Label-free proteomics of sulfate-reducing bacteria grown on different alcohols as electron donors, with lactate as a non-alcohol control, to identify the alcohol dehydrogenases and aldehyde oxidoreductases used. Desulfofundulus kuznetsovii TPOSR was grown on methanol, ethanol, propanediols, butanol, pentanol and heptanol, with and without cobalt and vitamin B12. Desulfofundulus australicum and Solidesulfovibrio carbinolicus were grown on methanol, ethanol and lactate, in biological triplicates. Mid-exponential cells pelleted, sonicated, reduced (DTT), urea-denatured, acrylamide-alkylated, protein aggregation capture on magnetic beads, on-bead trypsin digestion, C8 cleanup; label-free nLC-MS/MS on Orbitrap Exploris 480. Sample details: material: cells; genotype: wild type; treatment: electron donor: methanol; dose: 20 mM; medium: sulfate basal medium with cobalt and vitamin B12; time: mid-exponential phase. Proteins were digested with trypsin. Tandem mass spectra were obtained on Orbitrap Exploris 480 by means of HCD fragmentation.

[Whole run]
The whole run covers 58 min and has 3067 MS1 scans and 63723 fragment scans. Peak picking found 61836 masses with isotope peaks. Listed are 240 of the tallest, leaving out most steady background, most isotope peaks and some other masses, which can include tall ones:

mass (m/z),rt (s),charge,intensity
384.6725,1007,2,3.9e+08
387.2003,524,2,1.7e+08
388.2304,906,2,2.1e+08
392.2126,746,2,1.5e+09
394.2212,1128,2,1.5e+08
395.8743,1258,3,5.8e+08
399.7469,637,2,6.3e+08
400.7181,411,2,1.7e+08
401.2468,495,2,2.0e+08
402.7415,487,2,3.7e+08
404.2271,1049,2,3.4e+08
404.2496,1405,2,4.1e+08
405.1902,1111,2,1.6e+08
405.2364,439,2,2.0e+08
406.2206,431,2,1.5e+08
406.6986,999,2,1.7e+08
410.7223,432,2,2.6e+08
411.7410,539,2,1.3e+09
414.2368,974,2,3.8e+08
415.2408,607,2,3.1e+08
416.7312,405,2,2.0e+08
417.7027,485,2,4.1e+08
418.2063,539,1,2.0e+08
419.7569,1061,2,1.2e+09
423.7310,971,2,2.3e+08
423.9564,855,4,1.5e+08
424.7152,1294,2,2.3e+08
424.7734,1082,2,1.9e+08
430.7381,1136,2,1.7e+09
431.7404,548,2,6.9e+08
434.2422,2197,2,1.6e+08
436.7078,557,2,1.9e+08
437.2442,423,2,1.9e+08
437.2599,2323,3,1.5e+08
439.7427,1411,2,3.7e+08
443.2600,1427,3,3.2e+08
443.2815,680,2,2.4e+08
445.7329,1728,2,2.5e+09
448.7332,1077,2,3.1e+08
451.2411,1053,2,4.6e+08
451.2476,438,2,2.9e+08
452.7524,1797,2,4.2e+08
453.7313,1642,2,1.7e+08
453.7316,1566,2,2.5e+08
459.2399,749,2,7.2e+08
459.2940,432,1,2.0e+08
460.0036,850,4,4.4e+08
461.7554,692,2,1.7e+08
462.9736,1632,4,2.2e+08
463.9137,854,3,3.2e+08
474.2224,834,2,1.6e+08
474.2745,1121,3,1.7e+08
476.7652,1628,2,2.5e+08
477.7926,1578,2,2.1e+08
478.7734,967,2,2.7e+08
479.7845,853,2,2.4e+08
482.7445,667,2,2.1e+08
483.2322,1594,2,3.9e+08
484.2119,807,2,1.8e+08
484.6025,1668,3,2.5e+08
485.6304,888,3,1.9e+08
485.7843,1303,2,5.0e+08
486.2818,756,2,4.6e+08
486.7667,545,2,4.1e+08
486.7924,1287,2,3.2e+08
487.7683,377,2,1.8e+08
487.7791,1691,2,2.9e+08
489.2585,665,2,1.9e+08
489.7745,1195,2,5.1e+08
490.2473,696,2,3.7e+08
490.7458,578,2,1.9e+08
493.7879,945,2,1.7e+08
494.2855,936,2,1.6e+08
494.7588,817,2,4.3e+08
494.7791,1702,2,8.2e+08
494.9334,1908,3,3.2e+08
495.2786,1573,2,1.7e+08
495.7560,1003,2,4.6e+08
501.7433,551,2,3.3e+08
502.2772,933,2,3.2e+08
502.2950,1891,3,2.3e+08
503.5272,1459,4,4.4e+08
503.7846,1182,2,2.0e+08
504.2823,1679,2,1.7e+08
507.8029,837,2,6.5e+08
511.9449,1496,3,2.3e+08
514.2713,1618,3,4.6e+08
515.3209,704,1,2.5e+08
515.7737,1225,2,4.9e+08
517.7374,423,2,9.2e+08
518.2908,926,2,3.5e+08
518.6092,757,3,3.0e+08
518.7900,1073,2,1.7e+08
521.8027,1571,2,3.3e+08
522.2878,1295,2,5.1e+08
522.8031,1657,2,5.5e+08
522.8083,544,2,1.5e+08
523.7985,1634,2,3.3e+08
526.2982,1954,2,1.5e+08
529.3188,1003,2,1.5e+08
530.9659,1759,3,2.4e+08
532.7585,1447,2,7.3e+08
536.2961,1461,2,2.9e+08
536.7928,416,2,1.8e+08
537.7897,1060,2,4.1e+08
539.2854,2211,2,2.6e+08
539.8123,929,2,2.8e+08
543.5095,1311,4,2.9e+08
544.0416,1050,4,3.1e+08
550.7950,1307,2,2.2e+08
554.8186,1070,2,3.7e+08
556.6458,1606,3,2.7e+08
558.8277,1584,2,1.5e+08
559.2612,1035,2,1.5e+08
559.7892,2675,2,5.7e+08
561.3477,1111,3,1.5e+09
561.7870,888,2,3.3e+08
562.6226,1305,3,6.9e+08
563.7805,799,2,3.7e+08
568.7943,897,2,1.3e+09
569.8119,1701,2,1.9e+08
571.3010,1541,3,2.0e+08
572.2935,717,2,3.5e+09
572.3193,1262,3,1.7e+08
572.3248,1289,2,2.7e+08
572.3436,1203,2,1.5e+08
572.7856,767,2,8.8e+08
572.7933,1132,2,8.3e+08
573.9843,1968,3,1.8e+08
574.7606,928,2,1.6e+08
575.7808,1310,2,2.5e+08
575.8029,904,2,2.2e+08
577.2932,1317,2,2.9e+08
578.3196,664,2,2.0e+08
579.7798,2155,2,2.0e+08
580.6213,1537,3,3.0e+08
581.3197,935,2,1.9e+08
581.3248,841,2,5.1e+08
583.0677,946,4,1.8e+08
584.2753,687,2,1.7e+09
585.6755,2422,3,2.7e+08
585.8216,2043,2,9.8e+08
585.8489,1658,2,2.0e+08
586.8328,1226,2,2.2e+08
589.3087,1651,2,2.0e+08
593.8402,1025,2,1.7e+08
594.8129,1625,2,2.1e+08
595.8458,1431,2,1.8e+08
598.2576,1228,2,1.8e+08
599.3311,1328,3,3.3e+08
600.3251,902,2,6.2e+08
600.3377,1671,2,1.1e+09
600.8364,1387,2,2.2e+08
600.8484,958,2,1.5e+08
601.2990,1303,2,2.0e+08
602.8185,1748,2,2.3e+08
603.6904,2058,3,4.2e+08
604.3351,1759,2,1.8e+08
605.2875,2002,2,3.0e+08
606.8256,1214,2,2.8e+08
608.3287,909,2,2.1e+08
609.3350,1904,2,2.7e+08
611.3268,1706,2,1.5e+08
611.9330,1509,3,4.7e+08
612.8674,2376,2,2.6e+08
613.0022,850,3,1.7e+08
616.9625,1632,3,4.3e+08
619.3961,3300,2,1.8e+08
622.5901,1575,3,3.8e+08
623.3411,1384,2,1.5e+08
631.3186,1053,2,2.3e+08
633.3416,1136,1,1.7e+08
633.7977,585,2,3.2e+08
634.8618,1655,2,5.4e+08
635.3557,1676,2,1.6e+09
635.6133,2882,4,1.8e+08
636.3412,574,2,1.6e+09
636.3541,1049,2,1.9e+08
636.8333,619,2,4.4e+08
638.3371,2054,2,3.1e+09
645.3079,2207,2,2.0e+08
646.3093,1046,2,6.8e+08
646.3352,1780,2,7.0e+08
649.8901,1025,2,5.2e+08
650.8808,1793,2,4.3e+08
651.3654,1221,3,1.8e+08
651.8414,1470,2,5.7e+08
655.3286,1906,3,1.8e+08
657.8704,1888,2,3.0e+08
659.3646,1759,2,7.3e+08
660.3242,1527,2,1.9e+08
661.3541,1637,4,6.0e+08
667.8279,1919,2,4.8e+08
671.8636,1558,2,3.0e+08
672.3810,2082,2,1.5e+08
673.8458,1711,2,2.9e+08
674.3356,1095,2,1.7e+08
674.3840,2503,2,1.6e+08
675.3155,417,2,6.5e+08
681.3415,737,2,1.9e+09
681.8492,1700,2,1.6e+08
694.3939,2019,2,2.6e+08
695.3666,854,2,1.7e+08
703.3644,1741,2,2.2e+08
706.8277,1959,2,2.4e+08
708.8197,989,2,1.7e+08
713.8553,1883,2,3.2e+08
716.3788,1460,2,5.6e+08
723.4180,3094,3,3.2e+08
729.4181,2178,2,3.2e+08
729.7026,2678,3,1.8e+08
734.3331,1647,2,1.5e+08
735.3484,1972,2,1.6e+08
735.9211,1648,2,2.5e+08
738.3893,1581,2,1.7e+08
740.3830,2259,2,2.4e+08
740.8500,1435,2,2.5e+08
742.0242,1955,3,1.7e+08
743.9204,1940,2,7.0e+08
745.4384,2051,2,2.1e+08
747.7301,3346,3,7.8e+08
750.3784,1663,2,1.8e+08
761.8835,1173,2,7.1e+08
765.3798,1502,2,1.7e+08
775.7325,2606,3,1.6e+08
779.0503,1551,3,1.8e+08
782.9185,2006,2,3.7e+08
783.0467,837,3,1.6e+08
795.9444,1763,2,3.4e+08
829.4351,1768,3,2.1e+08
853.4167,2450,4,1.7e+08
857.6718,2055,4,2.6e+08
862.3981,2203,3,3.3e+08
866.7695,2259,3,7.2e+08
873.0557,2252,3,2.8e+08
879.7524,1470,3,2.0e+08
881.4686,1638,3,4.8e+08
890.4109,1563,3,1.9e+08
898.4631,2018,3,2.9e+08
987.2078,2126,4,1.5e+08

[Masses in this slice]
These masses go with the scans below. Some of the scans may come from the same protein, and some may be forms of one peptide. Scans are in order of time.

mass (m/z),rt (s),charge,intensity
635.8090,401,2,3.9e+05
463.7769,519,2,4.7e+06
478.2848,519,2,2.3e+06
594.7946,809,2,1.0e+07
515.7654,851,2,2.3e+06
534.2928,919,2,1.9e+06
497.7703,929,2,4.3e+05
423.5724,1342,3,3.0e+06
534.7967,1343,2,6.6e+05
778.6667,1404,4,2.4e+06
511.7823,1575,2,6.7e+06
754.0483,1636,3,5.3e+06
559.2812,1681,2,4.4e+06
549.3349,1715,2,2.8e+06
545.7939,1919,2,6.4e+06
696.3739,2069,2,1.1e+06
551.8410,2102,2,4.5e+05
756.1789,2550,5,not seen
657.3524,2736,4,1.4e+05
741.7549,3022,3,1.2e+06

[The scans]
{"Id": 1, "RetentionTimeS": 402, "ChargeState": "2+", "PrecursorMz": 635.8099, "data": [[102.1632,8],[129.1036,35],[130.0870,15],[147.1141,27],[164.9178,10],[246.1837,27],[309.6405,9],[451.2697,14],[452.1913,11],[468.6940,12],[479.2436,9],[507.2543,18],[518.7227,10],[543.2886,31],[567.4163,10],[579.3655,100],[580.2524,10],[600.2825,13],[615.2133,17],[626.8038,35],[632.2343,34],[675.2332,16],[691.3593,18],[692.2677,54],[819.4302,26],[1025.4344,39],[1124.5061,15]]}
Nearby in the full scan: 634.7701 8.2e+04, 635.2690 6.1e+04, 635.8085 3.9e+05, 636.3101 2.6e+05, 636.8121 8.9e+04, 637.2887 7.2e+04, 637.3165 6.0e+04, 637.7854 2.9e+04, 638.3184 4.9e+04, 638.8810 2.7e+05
Best match: AGEGHQNTTEVK
Estimated probability: 99%
Ions assigned: 129.1036 is y1-H2O+, 130.0870 is y1-NH3+, 147.1141 is y1+, 246.1837 is y2+, 452.1913 is b5+, 507.2543 is y9++, 580.2524 is b6+, 600.2825 is y11++, 626.8038 is precursor-H2O++, 691.3593 is y6+, 819.4302 is y7+, 1025.4344 is b10+, 1124.5061 is b11+

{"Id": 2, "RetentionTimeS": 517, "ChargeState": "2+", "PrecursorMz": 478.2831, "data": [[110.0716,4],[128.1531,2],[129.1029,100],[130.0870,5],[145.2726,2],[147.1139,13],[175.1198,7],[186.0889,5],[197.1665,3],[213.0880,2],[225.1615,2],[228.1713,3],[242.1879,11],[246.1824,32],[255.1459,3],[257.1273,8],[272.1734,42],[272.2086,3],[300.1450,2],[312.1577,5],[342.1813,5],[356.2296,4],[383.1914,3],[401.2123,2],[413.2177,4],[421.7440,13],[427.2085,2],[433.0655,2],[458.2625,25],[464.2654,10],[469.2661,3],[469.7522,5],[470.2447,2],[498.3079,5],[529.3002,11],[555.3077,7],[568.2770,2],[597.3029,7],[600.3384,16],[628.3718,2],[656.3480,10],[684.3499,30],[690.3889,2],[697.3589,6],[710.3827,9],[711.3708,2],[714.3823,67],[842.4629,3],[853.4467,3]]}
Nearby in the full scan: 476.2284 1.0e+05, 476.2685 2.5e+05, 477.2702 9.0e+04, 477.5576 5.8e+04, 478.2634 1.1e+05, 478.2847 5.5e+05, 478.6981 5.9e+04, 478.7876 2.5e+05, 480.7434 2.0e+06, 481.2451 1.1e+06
Best match: LKNAAPDVK
Estimated probability: 99%
Ions assigned: 129.1029 is y1-H2O+, 130.0870 is y1-NH3+, 147.1139 is y1+, 186.0889 is internal NA, 213.0880 is internal PD, 225.1615 is b2-NH3+, 228.1713 is y2-H2O+, 242.1879 is b2+, 246.1824 is y2+, 257.1273 is internal NAA, 312.1577 is internal PDV, 356.2296 is b3+, 383.1914 is internal APDV, 421.7440 is y8++, 458.2625 is y4+, 498.3079 is b5+, 529.3002 is y5+, 600.3384 is y6+, 697.3589 is y7-NH3+, 710.3827 is b7+, 714.3823 is y7+

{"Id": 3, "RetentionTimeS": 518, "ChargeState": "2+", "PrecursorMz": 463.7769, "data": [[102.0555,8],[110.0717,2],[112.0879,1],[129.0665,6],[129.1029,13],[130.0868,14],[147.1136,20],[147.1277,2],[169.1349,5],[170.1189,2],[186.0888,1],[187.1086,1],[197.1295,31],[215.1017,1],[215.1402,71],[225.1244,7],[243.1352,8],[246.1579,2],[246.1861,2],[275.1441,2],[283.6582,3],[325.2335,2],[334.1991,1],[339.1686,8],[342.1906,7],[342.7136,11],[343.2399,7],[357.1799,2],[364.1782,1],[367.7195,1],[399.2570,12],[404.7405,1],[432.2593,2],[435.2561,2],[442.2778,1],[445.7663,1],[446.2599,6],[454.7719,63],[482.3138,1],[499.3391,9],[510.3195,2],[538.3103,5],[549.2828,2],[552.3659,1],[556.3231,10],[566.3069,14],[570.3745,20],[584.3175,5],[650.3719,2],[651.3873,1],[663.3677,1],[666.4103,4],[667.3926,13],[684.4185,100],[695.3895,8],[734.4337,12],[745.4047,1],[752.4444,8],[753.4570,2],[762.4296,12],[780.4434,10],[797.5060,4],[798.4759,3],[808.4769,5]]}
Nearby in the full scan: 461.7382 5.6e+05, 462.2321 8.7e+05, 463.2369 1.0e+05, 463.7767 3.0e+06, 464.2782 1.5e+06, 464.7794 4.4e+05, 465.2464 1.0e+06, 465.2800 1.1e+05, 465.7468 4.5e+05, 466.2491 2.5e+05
Best match: EINARPVK
Estimated probability: 99%
Ions assigned: 102.0555 is a1+, 112.0879 is Imm-R-NH3, 129.1029 is y1-H2O+, 130.0868 is y1-NH3+, 147.1136 is y1+, 169.1349 is internal PV-CO, 186.0888 is internal NA, 197.1295 is internal PV, 215.1402 is a2+, 225.1244 is b2-H2O+, 243.1352 is b2+, 246.1861 is y2+, 283.6582 is b5-H2O++, 334.1991 is y6-NH3++, 339.1686 is b3-H2O+, 342.1906 is internal NAR, 342.7136 is y6++, 343.2399 is y3+, 357.1799 is b3+, 399.2570 is y7++, 454.7719 is precursor-H2O++, 482.3138 is y4-NH3+, 499.3391 is y4+, 556.3231 is a5+, 566.3069 is b5-H2O+, 570.3745 is y5+, 584.3175 is b5+, 663.3677 is b6-H2O+, 667.3926 is y6-NH3+, 684.4185 is y6+, 752.4444 is a7+, 762.4296 is b7-H2O+, 780.4434 is b7+, 797.5060 is y7+

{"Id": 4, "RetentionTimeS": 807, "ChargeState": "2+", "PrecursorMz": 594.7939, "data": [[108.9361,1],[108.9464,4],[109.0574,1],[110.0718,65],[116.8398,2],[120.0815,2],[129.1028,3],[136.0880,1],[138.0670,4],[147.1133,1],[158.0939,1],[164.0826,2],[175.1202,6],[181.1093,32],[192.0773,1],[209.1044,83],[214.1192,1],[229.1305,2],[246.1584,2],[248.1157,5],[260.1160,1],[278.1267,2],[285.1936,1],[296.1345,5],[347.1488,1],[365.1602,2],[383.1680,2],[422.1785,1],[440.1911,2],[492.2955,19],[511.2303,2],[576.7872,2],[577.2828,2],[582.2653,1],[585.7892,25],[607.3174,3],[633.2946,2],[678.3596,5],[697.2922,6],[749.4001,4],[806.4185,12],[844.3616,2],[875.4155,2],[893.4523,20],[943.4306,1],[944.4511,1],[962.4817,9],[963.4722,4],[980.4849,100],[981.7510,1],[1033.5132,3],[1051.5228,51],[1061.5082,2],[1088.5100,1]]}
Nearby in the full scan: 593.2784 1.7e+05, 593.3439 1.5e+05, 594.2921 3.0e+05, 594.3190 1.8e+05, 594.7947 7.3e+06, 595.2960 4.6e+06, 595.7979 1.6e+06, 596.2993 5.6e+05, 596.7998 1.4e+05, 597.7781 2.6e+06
Best match: HASSGAADFVAR
Estimated probability: 99%
Ions assigned: 110.0718 is Imm-H, 120.0815 is Imm-F, 158.0939 is y1-NH3+, 175.1202 is y1+, 181.1093 is a2+, 209.1044 is b2+, 229.1305 is y2-NH3+, 246.1584 is y2+, 278.1267 is b3-H2O+, 296.1345 is b3+, 365.1602 is b4-H2O+, 383.1680 is b4+, 422.1785 is b5-H2O+, 440.1911 is b5+, 492.2955 is y4+, 511.2303 is b6+, 582.2653 is b7+, 585.7892 is precursor-H2O++, 607.3174 is y5+, 678.3596 is y6+, 697.2922 is b8+, 749.4001 is y7+, 806.4185 is y8+, 844.3616 is b9+, 893.4523 is y9+, 943.4306 is b10+, 962.4817 is y10-H2O+, 980.4849 is y10+, 1033.5132 is y11-H2O+, 1051.5228 is y11+

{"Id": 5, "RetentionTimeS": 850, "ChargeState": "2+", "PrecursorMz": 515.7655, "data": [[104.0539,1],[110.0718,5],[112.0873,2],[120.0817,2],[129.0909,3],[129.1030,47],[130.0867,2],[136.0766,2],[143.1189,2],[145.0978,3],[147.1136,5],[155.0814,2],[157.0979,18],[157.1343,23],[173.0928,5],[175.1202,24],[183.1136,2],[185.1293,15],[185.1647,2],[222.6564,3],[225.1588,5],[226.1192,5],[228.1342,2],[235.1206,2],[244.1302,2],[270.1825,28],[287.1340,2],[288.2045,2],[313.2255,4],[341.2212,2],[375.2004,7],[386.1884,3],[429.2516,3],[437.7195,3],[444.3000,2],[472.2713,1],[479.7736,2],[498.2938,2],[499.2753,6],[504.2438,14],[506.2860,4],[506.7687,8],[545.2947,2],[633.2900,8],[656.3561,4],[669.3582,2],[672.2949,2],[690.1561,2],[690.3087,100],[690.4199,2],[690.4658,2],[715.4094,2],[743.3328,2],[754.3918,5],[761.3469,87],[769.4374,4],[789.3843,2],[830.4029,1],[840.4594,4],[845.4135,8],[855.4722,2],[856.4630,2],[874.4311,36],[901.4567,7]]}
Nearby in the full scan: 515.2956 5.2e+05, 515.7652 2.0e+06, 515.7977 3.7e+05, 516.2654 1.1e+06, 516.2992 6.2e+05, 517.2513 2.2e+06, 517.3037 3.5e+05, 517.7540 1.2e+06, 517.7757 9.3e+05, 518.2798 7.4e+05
Best match: GVLAGEEAER
Estimated probability: 99%
Ions assigned: 112.0873 is Imm-R-NH3, 129.1030 is a2+, 157.0979 is b2+, 157.1343 is internal LA-CO, 175.1202 is y1+, 185.1293 is internal LA, 270.1825 is b3+, 287.1340 is y2-NH3+, 313.2255 is a4+, 341.2212 is b4+, 375.2004 is y3+, 437.7195 is y8++, 504.2438 is y4+, 633.2900 is y5+, 672.2949 is y6-H2O+, 690.3087 is y6+, 743.3328 is y7-H2O+, 761.3469 is y7+, 874.4311 is y8+

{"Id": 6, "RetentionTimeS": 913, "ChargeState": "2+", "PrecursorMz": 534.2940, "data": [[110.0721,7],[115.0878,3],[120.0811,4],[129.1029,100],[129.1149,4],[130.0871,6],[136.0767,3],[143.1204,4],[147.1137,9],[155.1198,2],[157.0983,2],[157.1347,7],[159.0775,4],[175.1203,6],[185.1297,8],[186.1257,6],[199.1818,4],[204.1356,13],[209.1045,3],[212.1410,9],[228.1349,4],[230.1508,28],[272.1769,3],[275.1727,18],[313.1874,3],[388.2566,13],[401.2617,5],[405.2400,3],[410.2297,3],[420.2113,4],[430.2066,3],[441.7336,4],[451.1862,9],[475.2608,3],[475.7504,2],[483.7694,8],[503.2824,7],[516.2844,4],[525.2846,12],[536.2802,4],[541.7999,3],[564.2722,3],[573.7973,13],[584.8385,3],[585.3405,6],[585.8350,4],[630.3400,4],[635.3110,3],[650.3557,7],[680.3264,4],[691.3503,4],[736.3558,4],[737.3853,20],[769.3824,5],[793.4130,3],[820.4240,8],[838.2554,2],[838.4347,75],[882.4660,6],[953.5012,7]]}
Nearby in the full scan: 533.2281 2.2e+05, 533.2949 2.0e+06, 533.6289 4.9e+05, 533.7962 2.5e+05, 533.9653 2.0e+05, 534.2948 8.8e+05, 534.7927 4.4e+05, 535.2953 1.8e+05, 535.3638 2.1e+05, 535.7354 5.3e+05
Best match: TKTSFDIAGK
Estimated probability: 99%
Ions assigned: 120.0811 is Imm-F, 129.1029 is y1-H2O+, 130.0871 is y1-NH3+, 147.1137 is y1+, 157.1347 is internal IA-CO, 185.1297 is internal IA, 186.1257 is y2-H2O+, 204.1356 is y2+, 212.1410 is b2-H2O+, 230.1508 is b2+, 275.1727 is y3+, 313.1874 is b3-H2O+, 388.2566 is y4+, 451.1862 is internal TSFD, 475.2608 is y9-NH3++, 483.7694 is y9++, 503.2824 is y5+, 525.2846 is precursor-H2O++, 650.3557 is y6+, 680.3264 is b6+, 737.3853 is y7+, 793.4130 is b7+, 820.4240 is y8-H2O+, 838.4347 is y8+

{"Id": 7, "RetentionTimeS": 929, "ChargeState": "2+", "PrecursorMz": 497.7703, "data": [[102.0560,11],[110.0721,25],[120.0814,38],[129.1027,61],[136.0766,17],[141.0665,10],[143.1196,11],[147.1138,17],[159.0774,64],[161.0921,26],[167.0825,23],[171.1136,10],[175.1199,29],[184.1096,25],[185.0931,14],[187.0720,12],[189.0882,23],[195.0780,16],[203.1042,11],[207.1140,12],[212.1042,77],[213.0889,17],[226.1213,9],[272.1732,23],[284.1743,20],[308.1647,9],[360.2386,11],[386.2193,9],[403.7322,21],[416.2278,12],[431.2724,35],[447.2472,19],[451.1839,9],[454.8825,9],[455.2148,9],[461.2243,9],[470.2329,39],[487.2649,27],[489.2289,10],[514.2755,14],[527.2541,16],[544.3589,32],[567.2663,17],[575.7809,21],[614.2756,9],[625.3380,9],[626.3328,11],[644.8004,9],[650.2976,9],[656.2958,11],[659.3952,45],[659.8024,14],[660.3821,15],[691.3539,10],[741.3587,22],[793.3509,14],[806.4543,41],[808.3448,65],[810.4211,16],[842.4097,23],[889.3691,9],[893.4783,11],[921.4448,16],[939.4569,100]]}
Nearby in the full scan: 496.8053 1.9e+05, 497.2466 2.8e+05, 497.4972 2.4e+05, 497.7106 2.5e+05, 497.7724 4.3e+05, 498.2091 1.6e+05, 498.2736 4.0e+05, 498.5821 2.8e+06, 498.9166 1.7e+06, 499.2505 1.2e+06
Best match: TSFDIAGKR
Estimated probability: 99%
Ions assigned: 120.0814 is Imm-F, 161.0921 is a2+, 175.1199 is y1+, 189.0882 is b2+, 308.1647 is a3+, 360.2386 is y3+, 403.7322 is y7++, 431.2724 is y4+, 447.2472 is y8++, 451.1839 is b4+, 544.3589 is y5+, 659.3952 is y6+, 806.4543 is y7+, 893.4783 is y8+

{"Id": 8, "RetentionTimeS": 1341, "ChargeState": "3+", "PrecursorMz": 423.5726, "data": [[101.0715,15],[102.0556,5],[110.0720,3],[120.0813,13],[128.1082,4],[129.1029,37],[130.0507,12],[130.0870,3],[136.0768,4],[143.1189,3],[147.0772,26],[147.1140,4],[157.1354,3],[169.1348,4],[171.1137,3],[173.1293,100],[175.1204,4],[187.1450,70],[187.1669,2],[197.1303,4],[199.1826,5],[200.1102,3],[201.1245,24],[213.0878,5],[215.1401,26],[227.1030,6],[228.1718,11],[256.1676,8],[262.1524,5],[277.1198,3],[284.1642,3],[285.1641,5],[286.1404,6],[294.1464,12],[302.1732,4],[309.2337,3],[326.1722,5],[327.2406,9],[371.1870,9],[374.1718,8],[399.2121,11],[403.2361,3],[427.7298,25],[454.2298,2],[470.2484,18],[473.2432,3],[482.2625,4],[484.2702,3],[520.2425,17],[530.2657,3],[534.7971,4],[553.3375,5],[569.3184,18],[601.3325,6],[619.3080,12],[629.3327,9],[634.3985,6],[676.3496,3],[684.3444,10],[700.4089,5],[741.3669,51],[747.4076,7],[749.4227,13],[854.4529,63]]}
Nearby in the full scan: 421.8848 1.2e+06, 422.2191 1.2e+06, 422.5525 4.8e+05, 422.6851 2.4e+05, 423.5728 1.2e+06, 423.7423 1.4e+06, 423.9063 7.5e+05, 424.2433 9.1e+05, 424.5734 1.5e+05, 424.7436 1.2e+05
Best match: TVTILGDVAHSR
Estimated probability: 99%
Ions assigned: 110.0720 is Imm-H, 143.1189 is internal LG-CO, 171.1137 is internal LG, 173.1293 is a2+, 175.1204 is y1+, 187.1450 is internal TI-CO, 197.1303 is internal TI-H2O, 200.1102 is y3++, 201.1245 is b2+, 215.1401 is internal TI, 262.1524 is y2+, 284.1642 is b3-H2O+, 285.1641 is y5++, 286.1404 is internal LGD, 302.1732 is b3+, 371.1870 is y7++, 399.2121 is y3+, 427.7298 is y8++, 470.2484 is y4+, 484.2702 is y9++, 534.7971 is y10++, 569.3184 is y5+, 684.3444 is y6+, 741.3669 is y7+, 854.4529 is y8+
Probable co-eluting peptide: VKVPEFQ, charge 2, m/z 423.74; its peaks: 147.0772 is y1+, 228.1718 is b2+, 294.1464 is y2+, 327.2406 is b3+, 520.2425 is y4+, 553.3375 is b5+, 619.3080 is y5+, 700.4089 is b6+, 747.4076 is y6+

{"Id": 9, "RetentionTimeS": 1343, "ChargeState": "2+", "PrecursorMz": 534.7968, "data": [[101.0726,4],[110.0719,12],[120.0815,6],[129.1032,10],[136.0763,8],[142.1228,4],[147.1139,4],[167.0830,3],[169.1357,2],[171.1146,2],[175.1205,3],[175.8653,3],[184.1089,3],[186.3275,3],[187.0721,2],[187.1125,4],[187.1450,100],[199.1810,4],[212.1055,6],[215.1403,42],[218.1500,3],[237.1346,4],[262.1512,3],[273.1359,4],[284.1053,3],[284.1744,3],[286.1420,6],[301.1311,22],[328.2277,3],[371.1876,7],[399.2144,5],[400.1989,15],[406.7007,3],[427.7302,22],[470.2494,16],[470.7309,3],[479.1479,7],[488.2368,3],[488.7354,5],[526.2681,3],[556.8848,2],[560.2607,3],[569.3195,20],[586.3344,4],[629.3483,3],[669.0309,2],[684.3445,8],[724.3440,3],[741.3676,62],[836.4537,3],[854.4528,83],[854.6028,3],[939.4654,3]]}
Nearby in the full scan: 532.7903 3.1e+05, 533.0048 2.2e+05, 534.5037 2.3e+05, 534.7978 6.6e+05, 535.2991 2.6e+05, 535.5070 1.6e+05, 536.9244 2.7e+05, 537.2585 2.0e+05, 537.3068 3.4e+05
Relative to scan 8, the neutral mass is about 200.12 Da lighter. The two peak together, so the shorter may have broken off the longer in the ion source. The peaks in common include scan 8's y3+, y4+, y5+, y6+, y7+, y7++, y8+ and y8++.
Best match: TILGDVAHSR
Estimated probability: 99%
Ions assigned: 110.0719 is Imm-H, 171.1146 is internal LG, 175.1205 is y1+, 187.1450 is a2+, 215.1403 is b2+, 262.1512 is y2+, 286.1420 is internal LGD, 328.2277 is b3+, 371.1876 is y7++, 399.2144 is y3+, 427.7302 is y8++, 470.2494 is y4+, 569.3195 is y5+, 684.3445 is y6+, 724.3440 is y7-NH3+, 741.3676 is y7+, 854.4528 is y8+

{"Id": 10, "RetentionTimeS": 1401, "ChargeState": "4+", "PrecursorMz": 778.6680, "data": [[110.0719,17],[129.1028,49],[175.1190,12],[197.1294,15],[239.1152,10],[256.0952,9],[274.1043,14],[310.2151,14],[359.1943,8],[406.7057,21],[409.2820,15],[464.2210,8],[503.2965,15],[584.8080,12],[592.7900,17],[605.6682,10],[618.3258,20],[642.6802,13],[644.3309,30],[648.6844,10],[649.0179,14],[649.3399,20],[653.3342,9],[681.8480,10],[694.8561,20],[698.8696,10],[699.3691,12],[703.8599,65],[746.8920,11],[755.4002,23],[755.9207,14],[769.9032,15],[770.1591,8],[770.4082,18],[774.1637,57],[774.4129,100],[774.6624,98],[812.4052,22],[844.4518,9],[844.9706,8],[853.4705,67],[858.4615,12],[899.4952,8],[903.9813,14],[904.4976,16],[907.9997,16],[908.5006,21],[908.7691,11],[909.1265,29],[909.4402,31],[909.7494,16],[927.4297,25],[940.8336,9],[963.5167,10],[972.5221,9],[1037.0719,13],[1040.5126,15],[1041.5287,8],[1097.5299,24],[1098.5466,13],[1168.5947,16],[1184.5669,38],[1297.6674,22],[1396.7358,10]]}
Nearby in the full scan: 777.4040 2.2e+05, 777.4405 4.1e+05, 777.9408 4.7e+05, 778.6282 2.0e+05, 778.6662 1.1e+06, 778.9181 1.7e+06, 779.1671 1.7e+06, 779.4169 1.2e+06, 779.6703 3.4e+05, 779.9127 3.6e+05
Best match: unassigned

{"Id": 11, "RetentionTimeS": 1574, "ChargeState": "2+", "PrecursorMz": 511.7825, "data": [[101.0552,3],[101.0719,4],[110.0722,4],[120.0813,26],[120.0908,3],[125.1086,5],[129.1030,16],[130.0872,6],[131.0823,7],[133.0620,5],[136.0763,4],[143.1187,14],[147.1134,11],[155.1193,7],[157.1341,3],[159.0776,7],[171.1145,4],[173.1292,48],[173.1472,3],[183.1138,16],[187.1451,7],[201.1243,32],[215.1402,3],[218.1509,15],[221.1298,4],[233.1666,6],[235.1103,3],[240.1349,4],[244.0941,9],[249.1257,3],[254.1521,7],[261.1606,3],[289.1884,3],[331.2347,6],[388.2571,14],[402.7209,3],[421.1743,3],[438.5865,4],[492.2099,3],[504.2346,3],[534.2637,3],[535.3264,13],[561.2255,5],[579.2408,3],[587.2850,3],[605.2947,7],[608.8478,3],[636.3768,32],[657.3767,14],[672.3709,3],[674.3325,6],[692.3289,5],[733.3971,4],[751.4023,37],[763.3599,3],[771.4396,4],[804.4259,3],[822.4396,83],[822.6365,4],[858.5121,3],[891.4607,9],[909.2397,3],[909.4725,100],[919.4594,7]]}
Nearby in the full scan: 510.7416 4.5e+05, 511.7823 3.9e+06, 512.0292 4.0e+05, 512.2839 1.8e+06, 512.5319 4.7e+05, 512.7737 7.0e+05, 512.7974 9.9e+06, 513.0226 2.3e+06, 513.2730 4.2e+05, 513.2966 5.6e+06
Best match: LSADTFGLAK
Estimated probability: 99%
Ions assigned: 120.0813 is Imm-F, 129.1030 is y1-H2O+, 130.0872 is y1-NH3+, 131.0823 is internal SA-CO, 143.1187 is internal GL-CO, 147.1134 is y1+, 159.0776 is internal SA, 171.1145 is internal GL, 173.1292 is a2+, 183.1138 is b2-H2O+, 201.1243 is b2+, 218.1509 is y2+, 221.1298 is internal TF-CO, 249.1257 is internal TF, 254.1521 is b3-H2O+, 331.2347 is y3+, 388.2571 is y4+, 402.7209 is y8-H2O++, 421.1743 is internal DTFG, 535.3264 is y5+, 636.3768 is y6+, 692.3289 is b7+, 733.3971 is y7-H2O+, 751.4023 is y7+, 804.4259 is y8-H2O+, 822.4396 is y8+, 891.4607 is y9-H2O+, 909.4725 is y9+

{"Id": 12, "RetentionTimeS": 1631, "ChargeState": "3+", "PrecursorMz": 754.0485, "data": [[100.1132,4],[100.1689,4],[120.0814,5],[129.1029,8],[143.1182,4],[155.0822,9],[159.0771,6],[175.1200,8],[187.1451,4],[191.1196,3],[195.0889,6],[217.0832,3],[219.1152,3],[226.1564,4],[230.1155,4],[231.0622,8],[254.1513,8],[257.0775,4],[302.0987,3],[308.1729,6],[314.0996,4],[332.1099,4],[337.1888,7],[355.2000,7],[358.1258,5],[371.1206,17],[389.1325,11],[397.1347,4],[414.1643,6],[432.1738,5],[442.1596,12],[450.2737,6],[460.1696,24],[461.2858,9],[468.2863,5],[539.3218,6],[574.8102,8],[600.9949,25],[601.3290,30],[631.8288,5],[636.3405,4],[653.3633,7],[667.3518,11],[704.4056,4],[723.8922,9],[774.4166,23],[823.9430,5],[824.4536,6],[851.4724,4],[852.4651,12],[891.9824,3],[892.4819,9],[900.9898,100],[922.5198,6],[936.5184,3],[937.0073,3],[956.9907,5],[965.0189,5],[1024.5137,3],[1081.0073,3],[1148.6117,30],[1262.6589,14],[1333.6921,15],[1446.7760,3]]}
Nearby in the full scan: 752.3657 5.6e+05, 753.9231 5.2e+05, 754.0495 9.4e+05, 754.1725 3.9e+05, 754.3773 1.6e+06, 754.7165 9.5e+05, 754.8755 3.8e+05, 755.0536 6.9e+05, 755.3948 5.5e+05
Best match: not identified

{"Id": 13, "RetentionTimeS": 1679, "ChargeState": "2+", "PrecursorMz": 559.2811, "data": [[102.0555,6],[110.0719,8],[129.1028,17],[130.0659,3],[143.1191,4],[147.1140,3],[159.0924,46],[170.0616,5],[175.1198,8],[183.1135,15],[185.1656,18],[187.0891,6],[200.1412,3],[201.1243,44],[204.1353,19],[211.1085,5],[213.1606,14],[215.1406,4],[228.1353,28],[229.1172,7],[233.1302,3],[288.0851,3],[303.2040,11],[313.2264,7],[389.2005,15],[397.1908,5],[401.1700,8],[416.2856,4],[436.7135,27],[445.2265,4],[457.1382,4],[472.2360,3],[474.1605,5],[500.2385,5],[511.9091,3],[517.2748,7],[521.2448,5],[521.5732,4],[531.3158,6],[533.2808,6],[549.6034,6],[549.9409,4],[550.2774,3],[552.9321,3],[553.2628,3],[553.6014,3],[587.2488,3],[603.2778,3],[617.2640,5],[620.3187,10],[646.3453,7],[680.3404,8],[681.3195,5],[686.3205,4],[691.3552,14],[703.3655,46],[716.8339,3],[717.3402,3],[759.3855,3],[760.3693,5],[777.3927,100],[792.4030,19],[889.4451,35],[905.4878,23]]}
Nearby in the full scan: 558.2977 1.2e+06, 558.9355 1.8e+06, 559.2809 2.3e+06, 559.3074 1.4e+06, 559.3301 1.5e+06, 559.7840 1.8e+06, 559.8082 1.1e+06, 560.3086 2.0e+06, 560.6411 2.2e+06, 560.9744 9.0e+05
Best match: EVWGDDLVGK
Estimated probability: 99%
Ions assigned: 102.0555 is a1+, 129.1028 is y1-H2O+, 147.1140 is y1+, 159.0924 is Imm-W, 201.1243 is a2+, 204.1353 is y2+, 211.1085 is b2-H2O+, 229.1172 is b2+, 288.0851 is internal GDD, 303.2040 is y3+, 397.1908 is b3-H2O+, 401.1700 is internal GDDL, 416.2856 is y4+, 436.7135 is y8-NH3++, 445.2265 is y8++, 474.1605 is internal WGDD, 531.3158 is y5+, 550.2774 is precursor-H2O++, 587.2488 is b5+, 646.3453 is y6+, 703.3655 is y7+, 889.4451 is y8+

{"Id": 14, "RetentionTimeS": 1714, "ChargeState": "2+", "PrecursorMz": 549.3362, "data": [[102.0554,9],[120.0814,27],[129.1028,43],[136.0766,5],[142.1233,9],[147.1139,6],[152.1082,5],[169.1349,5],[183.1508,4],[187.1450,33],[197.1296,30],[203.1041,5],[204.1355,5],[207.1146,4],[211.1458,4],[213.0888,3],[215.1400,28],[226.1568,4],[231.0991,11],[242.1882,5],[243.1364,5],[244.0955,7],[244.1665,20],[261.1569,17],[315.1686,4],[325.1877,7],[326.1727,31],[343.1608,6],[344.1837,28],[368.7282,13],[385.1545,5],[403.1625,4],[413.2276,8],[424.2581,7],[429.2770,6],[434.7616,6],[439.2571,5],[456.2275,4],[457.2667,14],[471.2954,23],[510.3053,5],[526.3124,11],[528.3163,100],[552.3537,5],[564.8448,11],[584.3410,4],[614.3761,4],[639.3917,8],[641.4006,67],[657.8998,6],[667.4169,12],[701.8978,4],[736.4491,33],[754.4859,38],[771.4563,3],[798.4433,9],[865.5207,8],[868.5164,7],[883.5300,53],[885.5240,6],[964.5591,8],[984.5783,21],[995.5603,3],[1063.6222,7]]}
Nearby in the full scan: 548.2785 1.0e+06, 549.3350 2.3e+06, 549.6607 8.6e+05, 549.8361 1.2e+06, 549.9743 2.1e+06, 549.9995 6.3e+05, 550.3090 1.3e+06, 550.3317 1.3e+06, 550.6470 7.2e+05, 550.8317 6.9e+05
Best match: LTELIGPLGGK
Estimated probability: 99%
Ions assigned: 102.0554 is Imm-E, 129.1028 is y1-H2O+, 147.1139 is y1+, 183.1508 is internal PL-CO, 187.1450 is a2+, 197.1296 is b2-H2O+, 203.1041 is internal TE-CO, 204.1355 is y2+, 211.1458 is internal PL, 213.0888 is internal TE-H2O, 215.1400 is b2+, 231.0991 is internal TE, 243.1364 is internal EL, 261.1569 is y3+, 325.1877 is internal GPLG, 326.1727 is b3-H2O+, 344.1837 is b3+, 439.2571 is b4-H2O+, 457.2667 is b4+, 471.2954 is y5+, 528.3163 is y6+, 641.4006 is y7+, 754.4859 is y8+, 865.5207 is y9-H2O+, 883.5300 is y9+, 984.5783 is y10+
Probable co-eluting peptide: LKDAGVVDLPLLHTR, charge 3, m/z 549.66; its peaks: 242.1882 is b2+, 413.2276 is y3+, 526.3124 is y4+, 584.3410 is b6+, 736.4491 is y6+, 798.4433 is b8+, 964.5591 is y8+

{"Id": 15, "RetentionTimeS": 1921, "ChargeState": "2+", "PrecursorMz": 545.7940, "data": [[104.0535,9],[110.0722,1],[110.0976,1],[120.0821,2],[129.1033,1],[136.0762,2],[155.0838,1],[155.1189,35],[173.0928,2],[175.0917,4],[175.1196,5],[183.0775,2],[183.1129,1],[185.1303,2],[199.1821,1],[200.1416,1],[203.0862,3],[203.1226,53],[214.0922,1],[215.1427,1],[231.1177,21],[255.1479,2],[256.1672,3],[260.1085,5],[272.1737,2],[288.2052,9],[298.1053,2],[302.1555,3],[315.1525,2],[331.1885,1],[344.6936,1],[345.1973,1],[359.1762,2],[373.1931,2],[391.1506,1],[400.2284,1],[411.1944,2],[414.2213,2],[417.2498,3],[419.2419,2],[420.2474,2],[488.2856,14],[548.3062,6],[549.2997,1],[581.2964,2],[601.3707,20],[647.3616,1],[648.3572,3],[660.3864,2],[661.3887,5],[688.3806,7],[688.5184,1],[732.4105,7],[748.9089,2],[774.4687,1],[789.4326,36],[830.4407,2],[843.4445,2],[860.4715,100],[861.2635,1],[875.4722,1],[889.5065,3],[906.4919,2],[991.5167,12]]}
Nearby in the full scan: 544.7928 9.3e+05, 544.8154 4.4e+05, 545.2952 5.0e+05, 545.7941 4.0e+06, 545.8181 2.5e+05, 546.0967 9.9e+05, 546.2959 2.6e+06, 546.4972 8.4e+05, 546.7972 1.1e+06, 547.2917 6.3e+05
Best match: VMAGMLAELR
Estimated probability: 99%
Ions assigned: 104.0535 is Imm-M, 175.0917 is internal MA-CO, 175.1196 is y1+, 185.1303 is internal LA, 203.0862 is internal MA, 203.1226 is a2+, 231.1177 is b2+, 260.1085 is internal MAG, 288.2052 is y2+, 302.1555 is b3+, 359.1762 is b4+, 373.1931 is internal AGML, 391.1506 is internal MAGM, 417.2498 is y3+, 488.2856 is y4+, 601.3707 is y5+, 732.4105 is y6+, 789.4326 is y7+, 843.4445 is y8-NH3+, 860.4715 is y8+, 991.5167 is y9+

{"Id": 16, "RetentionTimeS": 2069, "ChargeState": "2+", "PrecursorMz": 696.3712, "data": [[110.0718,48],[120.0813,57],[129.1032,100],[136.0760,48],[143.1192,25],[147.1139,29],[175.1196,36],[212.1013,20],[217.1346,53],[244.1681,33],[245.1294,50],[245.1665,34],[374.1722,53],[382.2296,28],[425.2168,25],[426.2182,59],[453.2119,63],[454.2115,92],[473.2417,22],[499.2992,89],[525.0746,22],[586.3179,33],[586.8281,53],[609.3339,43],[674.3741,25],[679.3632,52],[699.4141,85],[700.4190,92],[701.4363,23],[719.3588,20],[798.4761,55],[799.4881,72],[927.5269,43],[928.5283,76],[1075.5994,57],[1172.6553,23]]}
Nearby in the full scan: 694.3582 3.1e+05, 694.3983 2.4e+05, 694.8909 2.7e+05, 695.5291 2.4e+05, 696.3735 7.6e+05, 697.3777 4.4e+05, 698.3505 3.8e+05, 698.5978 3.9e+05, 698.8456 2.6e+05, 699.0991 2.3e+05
Best match: unknown

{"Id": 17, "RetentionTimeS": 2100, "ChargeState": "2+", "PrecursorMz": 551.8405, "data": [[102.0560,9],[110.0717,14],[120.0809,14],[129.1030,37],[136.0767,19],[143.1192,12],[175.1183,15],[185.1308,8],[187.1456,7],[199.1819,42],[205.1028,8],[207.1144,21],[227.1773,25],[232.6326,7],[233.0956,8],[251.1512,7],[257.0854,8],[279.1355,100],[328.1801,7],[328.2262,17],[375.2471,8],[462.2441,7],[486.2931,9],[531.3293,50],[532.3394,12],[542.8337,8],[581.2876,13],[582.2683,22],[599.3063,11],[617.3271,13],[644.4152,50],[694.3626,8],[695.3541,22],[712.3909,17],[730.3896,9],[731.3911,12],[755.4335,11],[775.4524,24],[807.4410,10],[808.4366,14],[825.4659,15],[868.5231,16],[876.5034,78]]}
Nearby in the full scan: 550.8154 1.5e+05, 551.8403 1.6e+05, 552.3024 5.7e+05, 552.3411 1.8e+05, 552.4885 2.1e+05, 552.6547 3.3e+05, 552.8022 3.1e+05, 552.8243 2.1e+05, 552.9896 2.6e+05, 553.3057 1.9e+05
Best match: LLTMLGVTVR
Estimated probability: 99%
Ions assigned: 175.1183 is y1+, 199.1819 is a2+, 227.1773 is b2+, 328.2262 is b3+, 486.2931 is y9-H2O++, 531.3293 is y5+, 542.8337 is precursor-H2O++, 644.4152 is y6+, 775.4524 is y7+, 876.5034 is y8+

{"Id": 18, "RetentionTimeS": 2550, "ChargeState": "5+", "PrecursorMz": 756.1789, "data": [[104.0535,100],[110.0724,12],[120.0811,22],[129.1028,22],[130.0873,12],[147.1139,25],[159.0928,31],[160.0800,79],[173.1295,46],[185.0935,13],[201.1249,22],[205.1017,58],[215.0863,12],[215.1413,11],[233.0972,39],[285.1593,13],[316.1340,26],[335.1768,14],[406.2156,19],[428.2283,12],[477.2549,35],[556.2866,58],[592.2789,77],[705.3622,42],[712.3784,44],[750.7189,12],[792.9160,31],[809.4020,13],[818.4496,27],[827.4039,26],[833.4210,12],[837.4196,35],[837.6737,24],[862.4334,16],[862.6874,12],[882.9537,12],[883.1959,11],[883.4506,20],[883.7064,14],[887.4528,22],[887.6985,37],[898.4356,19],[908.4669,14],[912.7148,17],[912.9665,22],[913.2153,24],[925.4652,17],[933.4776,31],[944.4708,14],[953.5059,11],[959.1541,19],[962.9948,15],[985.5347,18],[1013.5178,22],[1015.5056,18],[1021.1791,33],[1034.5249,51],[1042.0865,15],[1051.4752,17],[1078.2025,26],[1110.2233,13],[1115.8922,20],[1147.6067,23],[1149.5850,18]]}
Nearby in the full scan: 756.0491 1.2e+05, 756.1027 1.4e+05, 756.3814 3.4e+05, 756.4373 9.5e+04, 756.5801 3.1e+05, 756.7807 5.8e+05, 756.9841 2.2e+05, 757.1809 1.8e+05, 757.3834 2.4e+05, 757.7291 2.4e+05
Best match: none found

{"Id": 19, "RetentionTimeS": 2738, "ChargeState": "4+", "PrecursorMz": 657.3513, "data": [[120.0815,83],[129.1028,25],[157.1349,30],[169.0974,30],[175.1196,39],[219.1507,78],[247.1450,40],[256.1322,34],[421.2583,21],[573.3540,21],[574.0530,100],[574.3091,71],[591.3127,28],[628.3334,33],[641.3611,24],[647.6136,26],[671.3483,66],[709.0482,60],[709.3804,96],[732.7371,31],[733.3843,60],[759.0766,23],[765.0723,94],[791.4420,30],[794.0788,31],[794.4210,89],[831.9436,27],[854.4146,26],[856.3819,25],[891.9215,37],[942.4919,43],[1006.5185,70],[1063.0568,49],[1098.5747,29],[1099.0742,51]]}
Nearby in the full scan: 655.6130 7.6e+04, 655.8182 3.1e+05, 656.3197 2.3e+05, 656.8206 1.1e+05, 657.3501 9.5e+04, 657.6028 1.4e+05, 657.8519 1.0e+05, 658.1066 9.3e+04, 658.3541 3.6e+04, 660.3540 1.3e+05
Best match: VFSPAIESDVFEALRYETAVARR
Estimated probability: 90%
Ions assigned: 120.0815 is Imm-F, 169.0974 is internal PA, 175.1196 is y1+, 219.1507 is a2+, 247.1450 is b2+, 256.1322 is internal SPA, 574.0530 is y20++++, 574.3091 is y20++++ M+1, 628.3334 is y16+++, 671.3483 is y17+++, 709.0482 is y18+++, 709.3804 is y12-NH3++, 765.0723 is y20+++, 794.0788 is y21+++, 1006.5185 is y17++, 1063.0568 is y18++, 1098.5747 is y19++, 1099.0742 is y19++ M+1

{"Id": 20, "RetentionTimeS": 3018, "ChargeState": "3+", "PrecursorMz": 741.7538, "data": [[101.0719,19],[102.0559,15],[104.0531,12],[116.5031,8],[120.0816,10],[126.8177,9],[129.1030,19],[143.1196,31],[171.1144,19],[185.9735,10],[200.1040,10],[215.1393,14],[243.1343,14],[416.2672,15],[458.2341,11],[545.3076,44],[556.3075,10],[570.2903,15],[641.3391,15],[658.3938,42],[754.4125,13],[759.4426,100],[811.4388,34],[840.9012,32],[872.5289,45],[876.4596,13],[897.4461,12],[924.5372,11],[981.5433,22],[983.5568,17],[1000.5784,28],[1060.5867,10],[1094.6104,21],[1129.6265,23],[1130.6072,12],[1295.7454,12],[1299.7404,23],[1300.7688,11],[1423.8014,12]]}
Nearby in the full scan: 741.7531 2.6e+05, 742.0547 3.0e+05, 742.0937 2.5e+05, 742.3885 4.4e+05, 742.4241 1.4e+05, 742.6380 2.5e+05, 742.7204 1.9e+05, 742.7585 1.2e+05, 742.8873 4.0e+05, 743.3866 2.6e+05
Best match: AVAQAEALGIGLEQLTLEQLR
Estimated probability: 99%
Ions assigned: 101.0719 is Imm-Q, 102.0559 is Imm-E, 143.1196 is a2+, 171.1144 is b2+, 200.1040 is internal AQ, 215.1393 is internal LT, 243.1343 is internal LE, 416.2672 is y3+, 545.3076 is y4+, 556.3075 is y9-H2O++, 570.2903 is b6+, 641.3391 is b7+, 658.3938 is y5+, 754.4125 is b8+, 759.4426 is y6+, 811.4388 is b9+, 872.5289 is y7+, 924.5372 is b10+, 981.5433 is b11+, 983.5568 is y8-NH3+, 1000.5784 is y8+, 1094.6104 is b12+, 1129.6265 is y9+, 1299.7404 is y11+

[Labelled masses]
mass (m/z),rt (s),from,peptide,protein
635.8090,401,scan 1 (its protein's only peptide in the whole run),AGEGHQNTTEVK,Cobalamin biosynthesis protein CbiL (A0A4P6HLT3) (rests on one peptide)
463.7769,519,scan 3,EINARPVK,pyrB
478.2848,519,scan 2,LKNAAPDVK,pyrB
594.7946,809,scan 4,HASSGAADFVAR,pyrB
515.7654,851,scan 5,GVLAGEEAER,argH
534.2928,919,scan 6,TKTSFDIAGK,pyrB
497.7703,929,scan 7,TSFDIAGKR,pyrB
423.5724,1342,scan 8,TVTILGDVAHSR,pyrB
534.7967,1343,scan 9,TILGDVAHSR,pyrB
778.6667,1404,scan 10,unassigned,-
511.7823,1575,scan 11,LSADTFGLAK,pyrB
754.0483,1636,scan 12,unassigned,-
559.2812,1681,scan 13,EVWGDDLVGK,pyrB
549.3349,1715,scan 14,LTELIGPLGGK,argH
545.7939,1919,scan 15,VMAGMLAELR,argH
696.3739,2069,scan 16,unassigned,-
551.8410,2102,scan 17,LLTMLGVTVR,pyrB
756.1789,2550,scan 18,unassigned,-
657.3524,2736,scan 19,VFSPAIESDVFEALRYETAVARR,argH
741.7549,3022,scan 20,AVAQAEALGIGLEQLTLEQLR,argH

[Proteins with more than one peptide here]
- Scans 2, 3, 4, 6, 7, 8, 9, 11, 13 and 17: 10 peptides of Aspartate carbamoyltransferase (pyrB, A0A4P6HX06, Solidesulfovibrio carbinolicus). These scans cover residues 31-38, 59-79, 109-120, 149-170, 178-187 and 252-260 of its 313 residues.
- Scans 5, 14, 15, 19 and 20: 5 peptides of Argininosuccinate lyase (argH, A0A4V0YQY8, Solidesulfovibrio carbinolicus). These scans cover residues 50-59, 93-103, 342-351 and 392-435 of its 460 residues.